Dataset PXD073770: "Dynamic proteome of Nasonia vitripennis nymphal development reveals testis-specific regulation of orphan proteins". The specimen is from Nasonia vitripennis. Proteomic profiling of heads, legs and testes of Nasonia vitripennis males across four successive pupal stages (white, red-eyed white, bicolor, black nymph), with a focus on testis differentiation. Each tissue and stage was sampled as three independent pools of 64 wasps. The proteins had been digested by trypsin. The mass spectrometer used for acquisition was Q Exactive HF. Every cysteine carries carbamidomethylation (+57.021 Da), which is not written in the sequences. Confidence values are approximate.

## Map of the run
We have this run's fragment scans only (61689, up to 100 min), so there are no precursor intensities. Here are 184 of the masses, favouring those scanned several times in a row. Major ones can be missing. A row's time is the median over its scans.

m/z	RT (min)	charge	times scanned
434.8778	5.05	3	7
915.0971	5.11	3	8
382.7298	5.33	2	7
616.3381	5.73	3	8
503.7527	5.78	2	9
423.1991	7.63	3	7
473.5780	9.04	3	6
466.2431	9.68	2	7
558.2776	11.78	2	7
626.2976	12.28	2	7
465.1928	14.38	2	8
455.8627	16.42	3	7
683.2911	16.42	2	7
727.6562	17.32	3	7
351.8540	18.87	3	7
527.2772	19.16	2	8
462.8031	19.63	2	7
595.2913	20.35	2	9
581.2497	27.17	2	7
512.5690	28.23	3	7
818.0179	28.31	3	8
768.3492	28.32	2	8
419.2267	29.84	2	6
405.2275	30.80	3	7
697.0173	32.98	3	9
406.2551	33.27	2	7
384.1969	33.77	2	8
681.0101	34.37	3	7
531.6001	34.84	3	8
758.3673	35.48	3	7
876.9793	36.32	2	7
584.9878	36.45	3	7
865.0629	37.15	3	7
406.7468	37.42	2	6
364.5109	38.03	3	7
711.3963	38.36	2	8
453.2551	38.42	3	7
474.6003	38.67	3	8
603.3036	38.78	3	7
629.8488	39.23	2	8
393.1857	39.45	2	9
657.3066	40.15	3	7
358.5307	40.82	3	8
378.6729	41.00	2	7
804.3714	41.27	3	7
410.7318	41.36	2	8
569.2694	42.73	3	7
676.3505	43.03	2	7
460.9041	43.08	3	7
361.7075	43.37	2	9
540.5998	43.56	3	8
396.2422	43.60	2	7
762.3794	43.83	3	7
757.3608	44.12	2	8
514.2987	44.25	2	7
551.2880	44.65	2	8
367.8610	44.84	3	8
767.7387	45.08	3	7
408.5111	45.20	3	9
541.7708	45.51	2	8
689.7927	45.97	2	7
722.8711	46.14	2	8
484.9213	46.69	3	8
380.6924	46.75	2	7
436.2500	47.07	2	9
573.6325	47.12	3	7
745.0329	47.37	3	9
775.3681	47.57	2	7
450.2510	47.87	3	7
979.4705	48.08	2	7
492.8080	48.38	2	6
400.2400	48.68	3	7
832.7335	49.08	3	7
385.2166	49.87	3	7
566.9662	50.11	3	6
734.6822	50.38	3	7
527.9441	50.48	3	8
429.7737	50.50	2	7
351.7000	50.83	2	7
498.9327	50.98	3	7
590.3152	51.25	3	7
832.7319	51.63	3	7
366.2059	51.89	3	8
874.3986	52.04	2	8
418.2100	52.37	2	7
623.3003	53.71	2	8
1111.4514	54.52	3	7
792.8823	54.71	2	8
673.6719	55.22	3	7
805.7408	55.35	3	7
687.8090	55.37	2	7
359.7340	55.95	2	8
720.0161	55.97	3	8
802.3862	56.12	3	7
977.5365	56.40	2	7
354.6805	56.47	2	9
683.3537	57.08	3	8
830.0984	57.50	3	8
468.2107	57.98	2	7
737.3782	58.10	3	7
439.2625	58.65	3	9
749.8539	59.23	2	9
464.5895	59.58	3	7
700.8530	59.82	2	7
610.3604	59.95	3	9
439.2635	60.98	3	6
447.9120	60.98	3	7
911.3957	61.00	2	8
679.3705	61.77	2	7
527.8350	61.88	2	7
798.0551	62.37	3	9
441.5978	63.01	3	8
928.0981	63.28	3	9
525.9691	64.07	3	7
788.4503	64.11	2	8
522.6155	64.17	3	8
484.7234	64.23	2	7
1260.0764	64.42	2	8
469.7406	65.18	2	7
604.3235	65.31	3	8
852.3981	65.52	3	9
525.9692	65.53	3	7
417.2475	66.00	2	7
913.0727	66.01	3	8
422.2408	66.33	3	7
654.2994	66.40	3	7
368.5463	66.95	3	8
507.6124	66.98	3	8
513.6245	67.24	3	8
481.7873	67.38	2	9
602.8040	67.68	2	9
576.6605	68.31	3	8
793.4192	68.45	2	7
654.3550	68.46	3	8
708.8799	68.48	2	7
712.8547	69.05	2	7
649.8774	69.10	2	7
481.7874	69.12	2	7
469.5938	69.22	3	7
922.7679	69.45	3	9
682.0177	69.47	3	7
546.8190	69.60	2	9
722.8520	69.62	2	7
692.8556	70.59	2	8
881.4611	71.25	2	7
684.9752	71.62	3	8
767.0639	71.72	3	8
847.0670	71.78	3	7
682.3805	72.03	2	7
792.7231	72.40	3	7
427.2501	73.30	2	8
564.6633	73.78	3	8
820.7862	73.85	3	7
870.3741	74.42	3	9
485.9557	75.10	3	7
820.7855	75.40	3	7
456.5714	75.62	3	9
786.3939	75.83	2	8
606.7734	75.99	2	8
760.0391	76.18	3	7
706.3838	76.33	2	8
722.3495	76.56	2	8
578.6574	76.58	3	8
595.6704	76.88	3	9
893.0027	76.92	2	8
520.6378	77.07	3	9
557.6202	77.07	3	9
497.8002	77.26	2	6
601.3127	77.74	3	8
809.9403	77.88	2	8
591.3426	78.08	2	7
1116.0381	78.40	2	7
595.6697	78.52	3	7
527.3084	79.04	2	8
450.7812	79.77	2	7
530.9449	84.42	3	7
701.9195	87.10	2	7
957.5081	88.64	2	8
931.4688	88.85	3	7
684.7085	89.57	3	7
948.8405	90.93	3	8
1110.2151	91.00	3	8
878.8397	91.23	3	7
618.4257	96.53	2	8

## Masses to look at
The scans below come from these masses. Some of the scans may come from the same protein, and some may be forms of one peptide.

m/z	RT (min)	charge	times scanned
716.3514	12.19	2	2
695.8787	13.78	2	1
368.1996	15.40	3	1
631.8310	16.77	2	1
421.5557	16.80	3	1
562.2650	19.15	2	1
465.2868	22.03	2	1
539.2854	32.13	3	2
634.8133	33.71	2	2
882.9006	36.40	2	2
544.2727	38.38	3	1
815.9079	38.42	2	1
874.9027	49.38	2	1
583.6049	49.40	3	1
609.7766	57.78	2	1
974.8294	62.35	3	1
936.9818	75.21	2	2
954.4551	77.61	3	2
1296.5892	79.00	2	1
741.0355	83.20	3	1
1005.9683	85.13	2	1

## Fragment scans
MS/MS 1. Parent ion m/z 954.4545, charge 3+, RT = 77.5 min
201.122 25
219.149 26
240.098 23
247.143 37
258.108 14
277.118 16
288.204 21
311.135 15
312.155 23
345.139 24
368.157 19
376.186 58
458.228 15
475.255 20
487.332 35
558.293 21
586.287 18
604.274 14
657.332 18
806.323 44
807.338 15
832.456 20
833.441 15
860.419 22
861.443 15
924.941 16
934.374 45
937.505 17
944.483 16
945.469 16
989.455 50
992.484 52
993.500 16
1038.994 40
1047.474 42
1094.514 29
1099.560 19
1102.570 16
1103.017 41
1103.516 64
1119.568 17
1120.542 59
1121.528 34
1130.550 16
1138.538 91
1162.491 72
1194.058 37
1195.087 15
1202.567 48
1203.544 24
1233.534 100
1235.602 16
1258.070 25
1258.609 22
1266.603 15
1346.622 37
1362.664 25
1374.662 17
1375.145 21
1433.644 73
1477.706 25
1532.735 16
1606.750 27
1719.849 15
Peak labels: y2 (288.20), y4 (487.33), y7 (832.46), y8 (992.48), y9 (1120.54), y11 (1362.66), y12 (1477.71), y13 (1606.75), y14 (1719.85), y14(2+) (860.42), y15(2+) (924.94), y16(2+) (989.46), y17(2+) (1038.99), y18(2+) (1103.02), y19(2+) (1138.54), y20(2+) (1202.57), y21(2+) (1266.60), y23(2+) (1374.66), b2 (201.12), b4 (458.23), b5 (586.29), b6 (657.33), y9-NH3 (1103.52), y18-NH3(2+) (1094.51), y20-NH3(2+) (1194.06), y21-NH3(2+) (1258.07), b3-H2O (312.16), a5 (558.29), internal-EQ-H2O (240.10), internal-EQ (258.11), internal-SEQ (345.14)
Proposed peptide: ISEQQAQVEELEDELQCTEDAKLR (99%)

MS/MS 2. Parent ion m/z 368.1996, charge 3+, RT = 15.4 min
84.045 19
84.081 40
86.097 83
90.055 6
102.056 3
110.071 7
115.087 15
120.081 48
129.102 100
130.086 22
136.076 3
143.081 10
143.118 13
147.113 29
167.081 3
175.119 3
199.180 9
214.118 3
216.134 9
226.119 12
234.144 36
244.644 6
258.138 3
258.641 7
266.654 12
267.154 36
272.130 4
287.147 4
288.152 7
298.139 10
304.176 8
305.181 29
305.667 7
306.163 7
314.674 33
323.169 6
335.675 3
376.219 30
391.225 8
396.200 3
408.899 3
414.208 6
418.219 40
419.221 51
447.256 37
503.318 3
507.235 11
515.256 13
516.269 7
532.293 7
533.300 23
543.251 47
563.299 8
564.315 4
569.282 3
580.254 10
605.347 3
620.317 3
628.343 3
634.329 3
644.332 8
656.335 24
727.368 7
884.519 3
Peak labels: y1 (147.11), y2 (234.14), y3 (305.18), y4 (376.22), y5 (447.26), y10(2+) (516.27), b2 (143.08), b4 (414.21), b5 (543.25), b5(2+) (272.13), b6 (656.34), b7 (727.37), y1-H2O (129.10), y1-NH3 (130.09), y2-H2O (216.13), y3-NH3 (288.15), b4-H2O (396.20), a2 (115.09), a5 (515.26), a6 (628.34), internal-AAA (214.12), imm E-H2O (84.05), imm K-NH3 (84.08), imm L/I (86.10), imm E (102.06)
Proposed peptide: AARDELAAASK (99%)

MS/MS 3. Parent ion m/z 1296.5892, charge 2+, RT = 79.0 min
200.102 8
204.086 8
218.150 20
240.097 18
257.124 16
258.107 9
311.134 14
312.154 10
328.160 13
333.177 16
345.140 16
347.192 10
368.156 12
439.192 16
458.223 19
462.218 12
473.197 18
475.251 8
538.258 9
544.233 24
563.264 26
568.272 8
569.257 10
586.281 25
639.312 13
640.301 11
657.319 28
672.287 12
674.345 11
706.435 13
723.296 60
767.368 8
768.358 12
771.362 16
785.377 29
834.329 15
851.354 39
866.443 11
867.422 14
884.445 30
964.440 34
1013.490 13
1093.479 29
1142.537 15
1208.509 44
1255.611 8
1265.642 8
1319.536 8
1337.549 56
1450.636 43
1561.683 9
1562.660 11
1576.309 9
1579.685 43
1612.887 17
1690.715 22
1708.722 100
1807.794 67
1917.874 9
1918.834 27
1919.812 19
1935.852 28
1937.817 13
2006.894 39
Relative to scan 1, this peptide measures about 269.18 Da lighter. Shared peaks include scan 1's b4, b5 and b6. Moved by the same mass: that scan's y4 to 218.15 (y2 here), y8 to 723.30 (y6 here), y9 to 851.35 (y7 here), y11 to 1093.48 (y9 here), y12 to 1208.51 (y10 here).
Peak labels: y2 (218.15), y3 (333.18), y4 (462.22), y5 (563.26), y6 (723.30), y7 (851.35), y8 (964.44), y9 (1093.48), y10 (1208.51), y11 (1337.55), y12 (1450.64), y13 (1579.69), y14 (1708.72), y15 (1807.79), y16 (1935.85), y17 (2006.89), b4 (458.22), b5 (586.28), b6 (657.32), b7 (785.38), b8 (884.45), b9 (1013.49), b10 (1142.54), b11 (1255.61), y7-NH3 (834.33), y11-H2O (1319.54), y13-NH3 (1562.66), y14-H2O (1690.72), y16-NH3 (1918.83), b3-H2O (312.15), b5-H2O (568.27), b5-NH3 (569.26), b6-H2O (639.31), b7-H2O (767.37), b7-NH3 (768.36), b8-H2O (866.44), b8-NH3 (867.42), internal-QA (200.10), internal-EQ-H2O (240.10), internal-QQ (257.12), internal-EQ (258.11), internal-QQA (328.16), internal-SEQ (345.14), internal-SEQQ (473.20)
Proposed peptide: ISEQQAQVEELEDELQCTEDAK (99%)

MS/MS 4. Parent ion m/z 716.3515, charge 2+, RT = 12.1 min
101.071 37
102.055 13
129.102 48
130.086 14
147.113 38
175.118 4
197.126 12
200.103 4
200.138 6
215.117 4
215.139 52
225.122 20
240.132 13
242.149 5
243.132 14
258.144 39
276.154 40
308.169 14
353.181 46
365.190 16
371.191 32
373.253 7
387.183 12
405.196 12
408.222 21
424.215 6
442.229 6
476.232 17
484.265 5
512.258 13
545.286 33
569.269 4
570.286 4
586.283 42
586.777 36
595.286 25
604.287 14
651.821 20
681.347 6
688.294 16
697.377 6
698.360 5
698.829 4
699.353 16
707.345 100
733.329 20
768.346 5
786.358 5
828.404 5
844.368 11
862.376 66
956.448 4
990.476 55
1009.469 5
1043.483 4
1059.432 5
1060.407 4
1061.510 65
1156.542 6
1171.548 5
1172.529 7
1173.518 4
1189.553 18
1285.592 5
Peak labels: y1 (147.11), y2 (276.15), y3 (405.20), y4 (476.23), y5 (604.29), y6 (733.33), y7 (862.38), y8 (990.48), y9 (1061.51), y10 (1189.55), y10(2+) (595.29), y11(2+) (651.82), b2 (243.13), b3 (371.19), b4 (442.23), b7 (828.40), b10 (1156.54), b11 (1285.59), y1-H2O (129.10), y1-NH3 (130.09), y2-H2O (258.14), y3-H2O (387.18), y5-H2O (586.28), y7-H2O (844.37), y9-H2O (1043.48), y10-H2O (1171.55), y10-NH3 (1172.53), y10-NH3(2+) (586.78), b2-H2O (225.12), b3-H2O (353.18), b4-H2O (424.22), b6-H2O (681.35), a1 (102.06), a2 (215.14), parent-H2O(2+) (707.35), internal-QA (200.10), internal-AK (200.14), internal-LQ (242.15), imm Q (101.07)
Proposed peptide: ELQAKEEQAEEK (99%)

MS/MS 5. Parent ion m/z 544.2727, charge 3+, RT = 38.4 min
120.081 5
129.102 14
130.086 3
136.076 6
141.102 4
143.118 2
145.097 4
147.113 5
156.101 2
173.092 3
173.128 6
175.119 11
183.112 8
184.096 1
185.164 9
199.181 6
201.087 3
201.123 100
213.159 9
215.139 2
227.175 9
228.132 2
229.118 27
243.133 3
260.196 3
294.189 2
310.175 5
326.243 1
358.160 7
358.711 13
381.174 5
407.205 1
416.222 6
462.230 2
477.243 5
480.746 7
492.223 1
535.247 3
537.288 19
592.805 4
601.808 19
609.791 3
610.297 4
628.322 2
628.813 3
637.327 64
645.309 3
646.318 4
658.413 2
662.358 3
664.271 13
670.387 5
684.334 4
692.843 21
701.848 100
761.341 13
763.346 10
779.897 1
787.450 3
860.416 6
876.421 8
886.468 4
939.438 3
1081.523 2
Peak labels: y1 (175.12), y4(2+) (294.19), y5(2+) (358.71), y6(2+) (416.22), y7(2+) (480.75), y8(2+) (537.29), y9(2+) (601.81), y10(2+) (637.33), y11(2+) (701.85), b2 (229.12), b3 (358.16), y9-H2O(2+) (592.81), y10-H2O(2+) (628.32), y10-NH3(2+) (628.81), y11-H2O(2+) (692.84), a2 (201.12), internal-EA-CO (173.09), internal-EA (201.09), internal-LE-CO (215.14), internal-LE (243.13)
Proposed peptide: DLEAELEDERKQR (99%)

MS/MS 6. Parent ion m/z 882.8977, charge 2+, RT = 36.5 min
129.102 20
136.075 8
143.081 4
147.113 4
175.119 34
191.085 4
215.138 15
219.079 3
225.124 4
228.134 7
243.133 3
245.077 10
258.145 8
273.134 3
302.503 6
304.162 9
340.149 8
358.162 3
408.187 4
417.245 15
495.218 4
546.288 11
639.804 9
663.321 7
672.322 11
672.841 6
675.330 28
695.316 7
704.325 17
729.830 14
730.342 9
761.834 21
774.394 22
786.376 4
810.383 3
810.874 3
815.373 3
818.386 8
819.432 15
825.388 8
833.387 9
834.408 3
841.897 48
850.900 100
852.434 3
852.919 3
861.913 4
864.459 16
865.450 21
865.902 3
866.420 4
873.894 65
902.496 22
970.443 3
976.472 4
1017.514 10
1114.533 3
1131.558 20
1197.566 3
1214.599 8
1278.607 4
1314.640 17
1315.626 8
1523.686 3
Peak labels: y1 (175.12), y2 (304.16), y3 (417.25), y4 (546.29), y5 (675.33), y6 (774.39), y7 (902.50), y8 (1017.51), y9 (1131.56), y10 (1278.61), y10(2+) (639.80), y11(2+) (704.33), y12(2+) (761.83), y13(2+) (818.39), b2 (243.13), b3 (358.16), y9-NH3 (1114.53), y10-CH4SO (1214.60), y11-CH4SO(2+) (672.32), y11-H2O(2+) (695.32), y13-CH4SO(2+) (786.38), b2-H2O (225.12), b3-H2O (340.15), a2 (215.14), parent-CH4SO(2+) (850.90), parent-H2O(2+) (873.89), internal-DE (245.08)
Proposed peptide: ELDEM(+15.99)NDKVEELER (99%)

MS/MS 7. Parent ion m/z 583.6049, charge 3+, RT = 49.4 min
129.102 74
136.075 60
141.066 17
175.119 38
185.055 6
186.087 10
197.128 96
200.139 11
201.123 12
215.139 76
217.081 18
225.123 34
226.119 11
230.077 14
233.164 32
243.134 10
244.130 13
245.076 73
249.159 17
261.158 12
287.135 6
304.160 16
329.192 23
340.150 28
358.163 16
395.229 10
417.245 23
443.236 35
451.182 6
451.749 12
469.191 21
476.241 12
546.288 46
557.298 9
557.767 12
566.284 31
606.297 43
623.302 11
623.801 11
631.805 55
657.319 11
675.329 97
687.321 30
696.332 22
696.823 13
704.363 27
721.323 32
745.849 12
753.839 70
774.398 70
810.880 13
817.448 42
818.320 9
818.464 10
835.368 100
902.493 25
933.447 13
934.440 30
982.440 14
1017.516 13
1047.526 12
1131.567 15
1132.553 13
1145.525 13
Against scan 6, the neutral mass is about 15.99 Da lighter. Shared peaks include scan 6's y2, y3, y4, y5, y6, y7, y8 and y9. Moved by the same mass, divided by the ion's charge: that scan's y10(2+) to 631.81, y11(2+) to 696.33, y12(2+) to 753.84.
Peak labels: y1 (175.12), y2 (304.16), y3 (417.25), y4 (546.29), y5 (675.33), y6 (774.40), y7 (902.49), y7(2+) (451.75), y8 (1017.52), y9 (1131.57), y9(2+) (566.28), y10(2+) (631.81), y11(2+) (696.33), y12(2+) (753.84), b2 (243.13), b3 (358.16), y2-NH3 (287.14), y5-H2O (657.32), y7-NH3(2+) (443.24), y9-NH3(2+) (557.77), y11-H2O(2+) (687.32), b2-H2O (225.12), b3-H2O (340.15), b4-H2O (469.19), a2 (215.14), internal-DE-CO (217.08), internal-ND (230.08), internal-DK (244.13), internal-DE (245.08)
Proposed peptide: ELDEMNDKVEELER (99%)
Likely co-fragmented peptide: IFAKDELVNDYNGPR [z=3] - b2 (261.16), y3 (329.19), y5 (606.30), b6 (704.36), y6 (721.32), b7 (817.45), y7 (835.37), y8 (934.44), y9 (1047.53)

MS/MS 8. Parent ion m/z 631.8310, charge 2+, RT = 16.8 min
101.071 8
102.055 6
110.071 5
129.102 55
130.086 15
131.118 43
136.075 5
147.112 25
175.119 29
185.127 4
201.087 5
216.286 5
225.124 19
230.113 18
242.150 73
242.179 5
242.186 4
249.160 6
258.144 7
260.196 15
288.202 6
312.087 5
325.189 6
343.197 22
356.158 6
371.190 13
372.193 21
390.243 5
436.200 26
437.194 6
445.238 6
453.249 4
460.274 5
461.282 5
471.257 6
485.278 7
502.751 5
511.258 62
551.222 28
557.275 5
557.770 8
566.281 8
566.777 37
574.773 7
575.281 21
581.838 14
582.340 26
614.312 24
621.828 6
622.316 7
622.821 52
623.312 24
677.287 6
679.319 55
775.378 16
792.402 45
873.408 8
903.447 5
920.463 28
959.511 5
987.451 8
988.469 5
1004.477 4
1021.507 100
Peak labels: y1 (175.12), y3 (436.20), y4 (551.22), y5 (679.32), y6 (792.40), y7 (920.46), y8 (1021.51), y8(2+) (511.26), y9(2+) (575.28), b2 (242.15), b3 (343.20), b4 (471.26), y6-NH3 (775.38), y8-NH3 (1004.48), y8-NH3(2+) (502.75), y9-H2O(2+) (566.28), y9-NH3(2+) (566.78), b2-NH3 (225.12), b3-H2O (325.19), b4-H2O (453.25), parent-H2O(2+) (622.82), parent-NH3(2+) (623.31), internal-QT (230.11), internal-IK (242.19), imm Q (101.07)
Proposed peptide: LQTQIKDCTR (99%)

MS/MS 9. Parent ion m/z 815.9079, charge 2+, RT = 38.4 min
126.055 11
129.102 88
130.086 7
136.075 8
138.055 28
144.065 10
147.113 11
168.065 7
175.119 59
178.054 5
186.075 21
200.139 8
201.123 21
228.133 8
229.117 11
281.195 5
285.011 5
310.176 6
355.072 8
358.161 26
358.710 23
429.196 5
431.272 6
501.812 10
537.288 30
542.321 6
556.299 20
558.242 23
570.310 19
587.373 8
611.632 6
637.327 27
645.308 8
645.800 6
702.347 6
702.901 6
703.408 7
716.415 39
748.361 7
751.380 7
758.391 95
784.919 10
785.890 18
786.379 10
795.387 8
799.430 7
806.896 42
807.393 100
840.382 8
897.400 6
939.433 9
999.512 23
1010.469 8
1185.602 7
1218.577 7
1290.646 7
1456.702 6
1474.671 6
The same neutral mass as scan 5, at another charge and at about the same time. The peaks in common include that scan's b2, b3, y1, y8(2+) and y10(2+).
Peak labels: y1 (175.12), y3 (431.27), y4 (587.37), y5 (716.42), y8(2+) (537.29), y10(2+) (637.33), y12(2+) (758.39), b2 (229.12), b3 (358.16), b4 (429.20), b5 (558.24), b12 (1456.70), a2 (201.12), parent-H2O(2+) (806.90), parent-NH3(2+) (807.39)
Proposed peptide: DLEAELEDERKQR (99%)

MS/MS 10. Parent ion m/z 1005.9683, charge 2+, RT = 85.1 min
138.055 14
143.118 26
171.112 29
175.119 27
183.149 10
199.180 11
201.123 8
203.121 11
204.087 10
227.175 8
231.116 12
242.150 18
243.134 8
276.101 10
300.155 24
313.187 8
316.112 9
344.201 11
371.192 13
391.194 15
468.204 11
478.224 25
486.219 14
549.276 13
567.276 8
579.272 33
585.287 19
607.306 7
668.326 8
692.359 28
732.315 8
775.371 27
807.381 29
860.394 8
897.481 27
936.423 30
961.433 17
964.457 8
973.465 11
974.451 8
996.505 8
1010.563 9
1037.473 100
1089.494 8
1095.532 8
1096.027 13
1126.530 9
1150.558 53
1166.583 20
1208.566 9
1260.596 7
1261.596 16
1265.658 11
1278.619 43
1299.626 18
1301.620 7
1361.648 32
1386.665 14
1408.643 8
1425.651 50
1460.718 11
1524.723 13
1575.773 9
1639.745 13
Peak labels: y1 (175.12), y3 (391.19), y4 (478.22), y5 (579.27), y6 (692.36), y7 (807.38), y8 (936.42), y9 (1037.47), y10 (1150.56), y11 (1278.62), y12 (1425.65), y13 (1524.72), y14 (1639.75), b2 (171.11), b3 (300.16), b4 (371.19), b5 (486.22), b6 (585.29), b7 (732.32), b9 (973.47), y11-H2O (1260.60), y11-NH3 (1261.60), y12-CH4SO (1361.65), y13-CH4SO (1460.72), b5-H2O (468.20), b6-H2O (567.28), b7-CH4SO (668.33), a2 (143.12), internal-QL (242.15), internal-LE (243.13), internal-M(+15.99)Q (276.10), internal-EAD (316.11)
Proposed peptide: GLEADVM(+15.99)QLTEDLTSSER picked at isotope +1 (99%)

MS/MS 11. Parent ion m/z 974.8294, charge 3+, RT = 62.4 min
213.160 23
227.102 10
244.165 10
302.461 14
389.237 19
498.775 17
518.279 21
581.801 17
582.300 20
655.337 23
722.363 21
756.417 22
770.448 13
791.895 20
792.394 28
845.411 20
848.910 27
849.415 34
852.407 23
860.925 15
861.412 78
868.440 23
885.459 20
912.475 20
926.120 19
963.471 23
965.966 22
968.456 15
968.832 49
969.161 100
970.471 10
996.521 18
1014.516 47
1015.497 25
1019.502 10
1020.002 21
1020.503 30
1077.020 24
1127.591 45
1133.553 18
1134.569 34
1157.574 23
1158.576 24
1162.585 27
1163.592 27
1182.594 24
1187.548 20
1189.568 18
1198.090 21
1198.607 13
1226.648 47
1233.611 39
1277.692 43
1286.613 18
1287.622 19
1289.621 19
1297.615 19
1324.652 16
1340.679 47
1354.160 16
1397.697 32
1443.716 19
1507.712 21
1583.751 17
Peak labels: y3 (389.24), y4 (518.28), y5 (655.34), y7 (868.44), y8 (996.52), y8(2+) (498.78), y10 (1182.59), y12 (1340.68), y15(2+) (848.91), y18(2+) (1019.50), y19(2+) (1077.02), y20(2+) (1133.55), y21(2+) (1198.09), y22(2+) (1233.61), y23(2+) (1297.62), y24(2+) (1354.16), y25(2+) (1397.70), b7 (770.45), b8 (885.46), b9 (1014.52), b10 (1127.59), b11 (1226.65), b14(2+) (791.90), b21(2+) (1134.57), y21-NH3(2+) (1189.57), parent-H2O(3+) (968.83), parent-NH3(3+) (969.16), internal-LV (213.16), b14(2+) M+1 (792.39), y15(2+) M+1 (849.42), y18(2+) M+1 (1020.00), y18(2+) M+2 (1020.50)
Proposed peptide: KSLQAELDELVNNQGTADKNVHELEK (99%)

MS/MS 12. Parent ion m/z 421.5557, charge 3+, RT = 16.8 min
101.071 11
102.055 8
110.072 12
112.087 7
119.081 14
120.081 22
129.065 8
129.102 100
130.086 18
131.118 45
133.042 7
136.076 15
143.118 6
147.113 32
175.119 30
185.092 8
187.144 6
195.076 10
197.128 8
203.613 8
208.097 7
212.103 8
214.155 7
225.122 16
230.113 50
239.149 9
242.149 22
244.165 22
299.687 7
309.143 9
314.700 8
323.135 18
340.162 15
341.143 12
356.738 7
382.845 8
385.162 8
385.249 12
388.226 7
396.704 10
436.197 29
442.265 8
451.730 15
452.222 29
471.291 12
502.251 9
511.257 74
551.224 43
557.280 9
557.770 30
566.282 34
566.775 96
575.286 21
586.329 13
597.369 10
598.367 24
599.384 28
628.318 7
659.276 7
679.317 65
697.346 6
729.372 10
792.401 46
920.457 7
Same neutral mass as scan 8, at another charge and at about the same time. Shared peaks include that scan's y1, y3, y4, y5, y6, y7, y8(2+) and y9(2+).
Peak labels: y1 (175.12), y3 (436.20), y4 (551.22), y5 (679.32), y5(2+) (340.16), y6 (792.40), y6(2+) (396.70), y7 (920.46), y8(2+) (511.26), y9(2+) (575.29), b2 (242.15), y7-H2O(2+) (451.73), y7-NH3(2+) (452.22), y8-H2O(2+) (502.25), y9-H2O(2+) (566.28), y9-NH3(2+) (566.78), b2-NH3 (225.12), a2 (214.16), internal-QT-H2O (212.10), internal-QT (230.11), internal-TQIK (471.29), imm Q (101.07), imm R-NH3 (112.09), imm C(cam) (133.04)
Proposed peptide: LQTQIKDCTR (99%)

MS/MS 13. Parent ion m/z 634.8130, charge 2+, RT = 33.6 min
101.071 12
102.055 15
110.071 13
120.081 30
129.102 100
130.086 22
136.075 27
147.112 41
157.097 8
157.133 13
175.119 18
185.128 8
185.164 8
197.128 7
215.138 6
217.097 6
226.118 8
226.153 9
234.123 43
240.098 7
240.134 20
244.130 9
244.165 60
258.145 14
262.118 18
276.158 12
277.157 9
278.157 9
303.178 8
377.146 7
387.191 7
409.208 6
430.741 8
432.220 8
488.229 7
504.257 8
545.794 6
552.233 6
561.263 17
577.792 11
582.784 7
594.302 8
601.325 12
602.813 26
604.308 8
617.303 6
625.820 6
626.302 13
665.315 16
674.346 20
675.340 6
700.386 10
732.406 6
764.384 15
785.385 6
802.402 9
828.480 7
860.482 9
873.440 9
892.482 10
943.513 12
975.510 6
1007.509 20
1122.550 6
Peak labels: y1 (147.11), y2 (276.16), y4 (552.23), y5 (665.32), y6 (764.38), y7 (892.48), y8 (1007.51), y8(2+) (504.26), y9(2+) (577.79), b2 (262.12), b3 (377.15), b5 (604.31), y1-H2O (129.10), y1-NH3 (130.09), y2-H2O (258.15), y3-H2O (387.19), y6-CH4SO (700.39), y7-CH4SO (828.48), y8-CH4SO (943.51), y9-CH4SO(2+) (545.79), b8-H2O(2+) (488.23), a2 (234.12), parent-CH4SO(2+) (602.81), parent-NH3(2+) (626.30), imm E (102.06), imm F (120.08)
Proposed peptide: NFDKVLM(+15.99)EEK (99%)

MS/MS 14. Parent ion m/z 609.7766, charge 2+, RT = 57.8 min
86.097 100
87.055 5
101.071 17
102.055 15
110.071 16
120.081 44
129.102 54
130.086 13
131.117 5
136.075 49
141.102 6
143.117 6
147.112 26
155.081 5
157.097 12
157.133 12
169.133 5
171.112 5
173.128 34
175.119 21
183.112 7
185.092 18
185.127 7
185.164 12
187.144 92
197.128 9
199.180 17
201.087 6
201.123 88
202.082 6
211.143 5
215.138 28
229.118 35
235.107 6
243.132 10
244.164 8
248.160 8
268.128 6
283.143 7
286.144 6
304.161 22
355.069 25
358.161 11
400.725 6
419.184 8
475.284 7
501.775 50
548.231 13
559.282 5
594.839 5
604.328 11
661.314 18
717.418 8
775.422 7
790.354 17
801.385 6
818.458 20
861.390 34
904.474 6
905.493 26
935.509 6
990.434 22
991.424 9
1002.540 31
Relative to scan 5, this peptide measures about 412.26 Da lighter. Recurring here: scan 5's b2, b3 and y1.
Peak labels: y1 (175.12), y2 (304.16), y3 (419.18), y4 (548.23), y5 (661.31), y6 (790.35), y7 (861.39), y8 (990.43), b2 (229.12), b3 (358.16), a2 (201.12), imm L/I (86.10), imm E (102.06)
Proposed peptide: DLEAELEDER (99%)

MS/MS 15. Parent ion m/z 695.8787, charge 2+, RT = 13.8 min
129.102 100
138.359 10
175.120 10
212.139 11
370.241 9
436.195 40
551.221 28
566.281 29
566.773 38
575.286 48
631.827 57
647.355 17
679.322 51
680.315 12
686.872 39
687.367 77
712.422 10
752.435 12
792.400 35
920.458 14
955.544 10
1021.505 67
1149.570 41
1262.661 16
Relative to scan 8, this peptide measures about 128.10 Da heavier. Recurring here: that scan's y1, y3, y4, y5, y6, y7, y8 and y9(2+). Shifted by that mass: that scan's b2 to 370.24 (b3 here).
Peak labels: y1 (175.12), y3 (436.20), y4 (551.22), y5 (679.32), y6 (792.40), y7 (920.46), y8 (1021.51), y9 (1149.57), y9(2+) (575.29), y10 (1262.66), y10(2+) (631.83), b3 (370.24), b6 (712.42), b8 (955.54), y9-H2O(2+) (566.28), y9-NH3(2+) (566.77), parent-H2O(2+) (686.87), parent-NH3(2+) (687.37)
Proposed peptide: KLQTQIKDCTR (99%)

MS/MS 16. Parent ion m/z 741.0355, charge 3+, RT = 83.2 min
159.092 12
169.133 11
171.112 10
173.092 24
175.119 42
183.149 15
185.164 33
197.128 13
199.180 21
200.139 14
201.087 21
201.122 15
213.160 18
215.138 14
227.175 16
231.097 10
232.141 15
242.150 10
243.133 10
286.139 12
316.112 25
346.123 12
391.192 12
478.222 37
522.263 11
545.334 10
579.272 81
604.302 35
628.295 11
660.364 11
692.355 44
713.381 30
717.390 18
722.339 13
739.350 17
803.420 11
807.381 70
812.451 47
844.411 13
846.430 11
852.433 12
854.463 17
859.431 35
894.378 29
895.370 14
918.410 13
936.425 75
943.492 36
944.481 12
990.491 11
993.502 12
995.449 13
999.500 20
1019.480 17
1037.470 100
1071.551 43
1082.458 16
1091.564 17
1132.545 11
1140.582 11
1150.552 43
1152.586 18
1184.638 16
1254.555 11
Peak labels: y1 (175.12), y3 (391.19), y4 (478.22), y5 (579.27), y6 (692.36), y7 (807.38), y8 (936.43), y9 (1037.47), y10 (1150.55), b7 (713.38), b8 (812.45), b9 (943.49), b10 (1071.55), b11 (1184.64), y8-H2O (918.41), y10-H2O (1132.55), internal-EA-CO (173.09), internal-LT-H2O (197.13), internal-EA (201.09), internal-LT (215.14), internal-TE (231.10), internal-QL (242.15), internal-LE (243.13), internal-EAD (316.11), internal-TED (346.12)
Proposed peptide: VKGLEADVMQLTEDLTSSER (99%)
Likely co-fragmented peptide: VADPVFLGFCISR [z=2] - b2 (171.11), b3 (286.14), y6 (739.35), y7 (852.43), y8 (999.50)

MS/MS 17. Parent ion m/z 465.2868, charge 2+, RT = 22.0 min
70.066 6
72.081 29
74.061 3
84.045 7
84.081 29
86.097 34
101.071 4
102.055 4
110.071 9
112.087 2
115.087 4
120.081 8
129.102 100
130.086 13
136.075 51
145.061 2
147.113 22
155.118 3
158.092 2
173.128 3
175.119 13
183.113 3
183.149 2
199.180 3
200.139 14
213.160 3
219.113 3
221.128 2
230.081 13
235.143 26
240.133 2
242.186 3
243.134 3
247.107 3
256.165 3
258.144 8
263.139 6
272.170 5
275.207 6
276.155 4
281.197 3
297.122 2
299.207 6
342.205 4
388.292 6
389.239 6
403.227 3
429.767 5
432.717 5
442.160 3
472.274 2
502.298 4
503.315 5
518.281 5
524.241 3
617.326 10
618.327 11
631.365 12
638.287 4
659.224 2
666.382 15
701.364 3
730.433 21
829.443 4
Peak labels: y1 (147.11), y2 (276.16), y3 (389.24), y4 (518.28), y5 (631.37), y6 (730.43), y7(2+) (429.77), b2 (200.14), b3 (299.21), y1-H2O (129.10), y1-NH3 (130.09), y2-H2O (258.14), b2-NH3 (183.11), b3-H2O (281.20), imm V (72.08), imm E-H2O (84.05), imm K-NH3 (84.08), imm L/I (86.10), imm E (102.06)
Proposed peptide: AKVIELEK (99%)

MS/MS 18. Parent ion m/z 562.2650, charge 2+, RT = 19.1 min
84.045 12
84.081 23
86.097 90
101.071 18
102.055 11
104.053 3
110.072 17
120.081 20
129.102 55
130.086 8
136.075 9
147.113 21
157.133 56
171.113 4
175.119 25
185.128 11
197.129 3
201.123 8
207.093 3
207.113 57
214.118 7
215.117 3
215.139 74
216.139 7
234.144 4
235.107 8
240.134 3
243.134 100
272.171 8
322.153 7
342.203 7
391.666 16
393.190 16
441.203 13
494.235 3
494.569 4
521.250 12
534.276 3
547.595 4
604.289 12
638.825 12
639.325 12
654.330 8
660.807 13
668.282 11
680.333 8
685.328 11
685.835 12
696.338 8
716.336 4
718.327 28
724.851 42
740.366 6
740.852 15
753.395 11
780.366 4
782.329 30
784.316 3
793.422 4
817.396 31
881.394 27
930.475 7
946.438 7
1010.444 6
Peak labels: y1 (175.12), y2 (322.15), y3 (393.19), y4 (521.25), y5 (668.28), y6 (782.33), y6(2+) (391.67), y7 (881.39), y7(2+) (441.20), y8 (1010.44), b2 (243.13), b3 (342.20), y5-CH4SO (604.29), y6-CH4SO (718.33), y7-CH4SO (817.40), y8-CH4SO (946.44), a2 (215.14), internal-VN (214.12), imm E-H2O (84.05), imm L/I (86.10), imm Q (101.07), imm E (102.06), imm M (104.05)
Proposed peptide: LEVNM(+15.99)QAM(+15.99)R (99%)

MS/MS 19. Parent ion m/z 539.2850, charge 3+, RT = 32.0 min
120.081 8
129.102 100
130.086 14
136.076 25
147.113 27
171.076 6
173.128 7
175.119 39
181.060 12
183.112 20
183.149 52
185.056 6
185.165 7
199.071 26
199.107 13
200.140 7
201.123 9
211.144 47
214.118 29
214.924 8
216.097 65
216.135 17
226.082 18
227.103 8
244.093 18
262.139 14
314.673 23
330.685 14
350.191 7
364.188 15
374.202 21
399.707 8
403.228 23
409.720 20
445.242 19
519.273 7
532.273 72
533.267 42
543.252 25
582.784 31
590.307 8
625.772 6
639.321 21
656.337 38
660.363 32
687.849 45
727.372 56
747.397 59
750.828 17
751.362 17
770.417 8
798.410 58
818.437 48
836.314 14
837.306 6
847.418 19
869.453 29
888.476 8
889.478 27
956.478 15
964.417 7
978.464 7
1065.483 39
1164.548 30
Relative to scan 2, the neutral mass is about 513.26 Da heavier. Shared peaks include scan 2's b5, b6 and b7. Shifted by that mass: that scan's y1 to 660.36 (y5 here), y2 to 747.40 (y6 here), y3 to 818.44 (y7 here), y4 to 889.48 (y8 here).
Peak labels: y1 (175.12), y3 (403.23), y4 (532.27), y5 (660.36), y5(2+) (330.69), y6 (747.40), y6(2+) (374.20), y7 (818.44), y7(2+) (409.72), y8 (889.48), y8(2+) (445.24), b5 (543.25), b6 (656.34), b7 (727.37), b7(2+) (364.19), b8 (798.41), b8(2+) (399.71), b9 (869.45), b10 (956.48), b6-NH3 (639.32), a8 (770.42), internal-AAA (214.12), internal-SK (216.14)
Proposed peptide: AARDELAAASKEVER (99%)

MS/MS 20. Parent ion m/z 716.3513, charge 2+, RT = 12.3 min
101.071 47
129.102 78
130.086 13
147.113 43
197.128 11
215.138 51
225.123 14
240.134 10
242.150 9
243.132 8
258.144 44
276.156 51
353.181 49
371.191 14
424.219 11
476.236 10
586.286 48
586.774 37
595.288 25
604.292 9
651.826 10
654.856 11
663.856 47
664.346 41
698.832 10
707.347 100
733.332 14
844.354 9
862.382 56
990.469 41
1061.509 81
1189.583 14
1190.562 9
Same precursor as scan 4 and at about the same time. Shared peaks include that scan's y4, y5, y6, y7, y8, y9, y10(2+) and y11(2+).
Peak labels: y1 (147.11), y2 (276.16), y4 (476.24), y5 (604.29), y6 (733.33), y7 (862.38), y8 (990.47), y9 (1061.51), y10 (1189.58), y10(2+) (595.29), y11(2+) (651.83), b2 (243.13), b3 (371.19), y1-H2O (129.10), y1-NH3 (130.09), y2-H2O (258.14), y5-H2O (586.29), y7-H2O (844.35), y10-NH3(2+) (586.77), b2-H2O (225.12), b3-H2O (353.18), b4-H2O (424.22), a2 (215.14), parent-H2O(2+) (707.35), internal-LQ (242.15), imm Q (101.07)
Proposed peptide: ELQAKEEQAEEK (99%)

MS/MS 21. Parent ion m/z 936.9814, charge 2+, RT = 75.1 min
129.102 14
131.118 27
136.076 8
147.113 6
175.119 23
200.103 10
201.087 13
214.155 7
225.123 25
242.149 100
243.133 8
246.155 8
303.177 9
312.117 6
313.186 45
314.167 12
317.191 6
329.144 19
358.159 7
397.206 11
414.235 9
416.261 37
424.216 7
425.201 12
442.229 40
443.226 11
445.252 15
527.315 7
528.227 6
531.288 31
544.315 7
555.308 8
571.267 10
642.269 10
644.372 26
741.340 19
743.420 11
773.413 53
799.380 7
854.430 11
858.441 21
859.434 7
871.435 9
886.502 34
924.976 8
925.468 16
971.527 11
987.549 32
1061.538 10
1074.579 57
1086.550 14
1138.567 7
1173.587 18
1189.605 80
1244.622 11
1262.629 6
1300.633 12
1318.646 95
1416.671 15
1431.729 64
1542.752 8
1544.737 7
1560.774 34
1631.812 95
Peak labels: y1 (175.12), y2 (303.18), y3 (416.26), y4 (531.29), y5 (644.37), y6 (773.41), y7 (886.50), y8 (987.55), y9 (1074.58), y10 (1189.61), y11 (1318.65), y12 (1431.73), y13 (1560.77), y14 (1631.81), b2 (242.15), b3 (313.19), b4 (442.23), b5 (555.31), b7 (799.38), y11-H2O (1300.63), y13-H2O (1542.75), y15-H2O(2+) (871.44), b2-NH3 (225.12), b4-H2O (424.22), b4-NH3 (425.20), a2 (214.16), a4 (414.24), a5 (527.32), internal-QA (200.10), internal-AE (201.09), internal-EL (243.13), internal-QAE (329.14), internal-LED (358.16)
Proposed peptide: IQAELEDSTIELDLQR (99%)
Likely co-fragmented peptide: NPATEEVIANVQQGDASDIDQAVQAAR [z=3] - y2 (246.16), y3 (317.19), y4 (445.25), b6 (642.27), b7 (741.34), y7 (743.42), b8 (854.43), y8 (858.44), b9 (925.47), y9 (971.53), y10 (1086.55), b11 (1138.57), y11 (1173.59), y12 (1244.62), y14 (1416.67), y15 (1544.74)

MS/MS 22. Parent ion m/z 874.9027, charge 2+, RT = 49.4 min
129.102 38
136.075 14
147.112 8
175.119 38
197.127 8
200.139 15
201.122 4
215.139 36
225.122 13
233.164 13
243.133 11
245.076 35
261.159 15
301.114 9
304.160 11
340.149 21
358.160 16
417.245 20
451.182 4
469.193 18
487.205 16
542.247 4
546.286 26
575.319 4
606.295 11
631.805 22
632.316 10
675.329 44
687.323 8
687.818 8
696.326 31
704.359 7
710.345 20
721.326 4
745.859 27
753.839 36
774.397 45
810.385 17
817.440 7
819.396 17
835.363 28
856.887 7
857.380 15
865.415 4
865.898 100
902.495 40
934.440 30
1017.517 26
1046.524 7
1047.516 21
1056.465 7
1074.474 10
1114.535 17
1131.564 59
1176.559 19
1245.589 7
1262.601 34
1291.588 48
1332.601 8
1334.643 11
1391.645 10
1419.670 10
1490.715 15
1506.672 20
The same neutral mass as scan 7, in a different charge state and at about the same time. Shared peaks include that scan's y5, y6, y7, y8, y9, y10(2+), y11(2+) and y12(2+).
Peak labels: y1 (175.12), y2 (304.16), y3 (417.25), y4 (546.29), y5 (675.33), y6 (774.40), y7 (902.50), y8 (1017.52), y9 (1131.56), y10 (1262.60), y10(2+) (631.81), y11 (1391.65), y11(2+) (696.33), y12 (1506.67), y12(2+) (753.84), y13(2+) (810.39), b2 (243.13), b3 (358.16), b4 (487.21), b9 (1074.47), y9-NH3 (1114.54), y11-H2O(2+) (687.32), y11-NH3(2+) (687.82), b2-H2O (225.12), b3-H2O (340.15), b4-H2O (469.19), b9-H2O (1056.47), a2 (215.14), parent-H2O(2+) (865.90), internal-DE (245.08)
Proposed peptide: ELDEMNDKVEELER (99%)

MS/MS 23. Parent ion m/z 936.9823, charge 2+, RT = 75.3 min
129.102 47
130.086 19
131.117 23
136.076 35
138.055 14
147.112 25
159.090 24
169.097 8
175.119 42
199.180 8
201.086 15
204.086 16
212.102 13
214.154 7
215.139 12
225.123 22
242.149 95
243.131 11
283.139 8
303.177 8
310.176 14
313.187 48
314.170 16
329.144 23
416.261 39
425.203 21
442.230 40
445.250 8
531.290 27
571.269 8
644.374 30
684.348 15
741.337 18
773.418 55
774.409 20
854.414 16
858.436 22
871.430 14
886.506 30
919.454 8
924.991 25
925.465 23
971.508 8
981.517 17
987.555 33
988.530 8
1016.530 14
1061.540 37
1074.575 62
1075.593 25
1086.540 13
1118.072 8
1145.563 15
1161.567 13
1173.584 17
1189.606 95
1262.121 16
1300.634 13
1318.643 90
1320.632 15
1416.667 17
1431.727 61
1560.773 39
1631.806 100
Same precursor as scan 21 and at about the same time. Shared peaks include that scan's y7, y8, y9, y10, y11, y12, y13 and y14.
Peak labels: y1 (175.12), y2 (303.18), y3 (416.26), y4 (531.29), y5 (644.37), y6 (773.42), y7 (886.51), y8 (987.56), y9 (1074.58), y10 (1189.61), y11 (1318.64), y12 (1431.73), y13 (1560.77), y14 (1631.81), b2 (242.15), b3 (313.19), b4 (442.23), b6 (684.35), y11-H2O (1300.63), y15-H2O(2+) (871.43), b2-NH3 (225.12), b4-NH3 (425.20), a2 (214.15), internal-AE (201.09), internal-TI (215.14), internal-AEL (314.17), internal-QAE (329.14)
Proposed peptide: IQAELEDSTIELDLQR (99%)
Likely co-fragmented peptide: NPATEEVIANVQQGDASDIDQAVQAAR [z=3] - b2 (212.10), b3 (283.14), y4 (445.25), b7 (741.34), y8 (858.44), b9 (925.47), y11 (1173.58), y14 (1416.67)

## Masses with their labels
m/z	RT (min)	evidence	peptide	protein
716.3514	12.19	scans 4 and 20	ELQAKEEQAEEK	Myosin heavy chain, non-muscle (A0A7M7PWB7)
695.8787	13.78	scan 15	KLQTQIKDCTR	Myosin heavy chain, non-muscle (A0A7M7PWB7)
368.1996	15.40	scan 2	AARDELAAASK	Myosin heavy chain, non-muscle (A0A7M7PWB7)
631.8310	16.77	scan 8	LQTQIKDCTR	Myosin heavy chain, non-muscle (A0A7M7PWB7)
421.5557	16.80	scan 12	LQTQIKDCTR	Myosin heavy chain, non-muscle (A0A7M7PWB7)
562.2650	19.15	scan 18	LEVNM(+15.99)QAM(+15.99)R	Myosin heavy chain, non-muscle (A0A7M7PWB7)
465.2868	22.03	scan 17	AKVIELEK	Myosin heavy chain, non-muscle (A0A7M7PWB7)
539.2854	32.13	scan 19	AARDELAAASKEVER	Myosin heavy chain, non-muscle (A0A7M7PWB7)
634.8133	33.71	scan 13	NFDKVLM(+15.99)EEK	Myosin heavy chain, non-muscle (A0A7M7PWB7)
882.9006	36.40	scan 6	ELDEM(+15.99)NDKVEELER	Myosin heavy chain, non-muscle (A0A7M7PWB7)
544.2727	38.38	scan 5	DLEAELEDERKQR	Myosin heavy chain, non-muscle (A0A7M7PWB7)
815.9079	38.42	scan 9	DLEAELEDERKQR	Myosin heavy chain, non-muscle (A0A7M7PWB7)
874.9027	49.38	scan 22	ELDEMNDKVEELER	Myosin heavy chain, non-muscle (A0A7M7PWB7)
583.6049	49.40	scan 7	ELDEMNDKVEELER	Myosin heavy chain, non-muscle (A0A7M7PWB7)
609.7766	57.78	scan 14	DLEAELEDER	Myosin heavy chain, non-muscle (A0A7M7PWB7)
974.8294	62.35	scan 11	KSLQAELDELVNNQGTADKNVHELEK	Myosin heavy chain, non-muscle (A0A7M7PWB7)
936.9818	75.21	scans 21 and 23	IQAELEDSTIELDLQR	Myosin heavy chain, non-muscle (A0A7M7PWB7)
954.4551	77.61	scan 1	ISEQQAQVEELEDELQCTEDAKLR	Myosin heavy chain, non-muscle (A0A7M7PWB7)
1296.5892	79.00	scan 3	ISEQQAQVEELEDELQCTEDAK	Myosin heavy chain, non-muscle (A0A7M7PWB7)
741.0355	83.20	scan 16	VKGLEADVMQLTEDLTSSER	Myosin heavy chain, non-muscle (A0A7M7PWB7)
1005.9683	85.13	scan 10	GLEADVM(+15.99)QLTEDLTSSER picked at isotope +1	Myosin heavy chain, non-muscle (A0A7M7PWB7)

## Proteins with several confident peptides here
- Scans 1, 2, 3, 4, 5, 6, 7, 8, 9, 10, 11, 12, 13, 14, 15, 16, 17, 18, 19, 20, 21, 22 and 23: 17 peptides of Myosin heavy chain, non-muscle (A0A7M7PWB7). These scans cover residues 1436-1459, 1463-1472, 1502-1515, 1518-1543, 1552-1584, 1590-1601, 1611-1623, 1660-1670, 1677-1691 and 1693-1712 of its 2009 residues.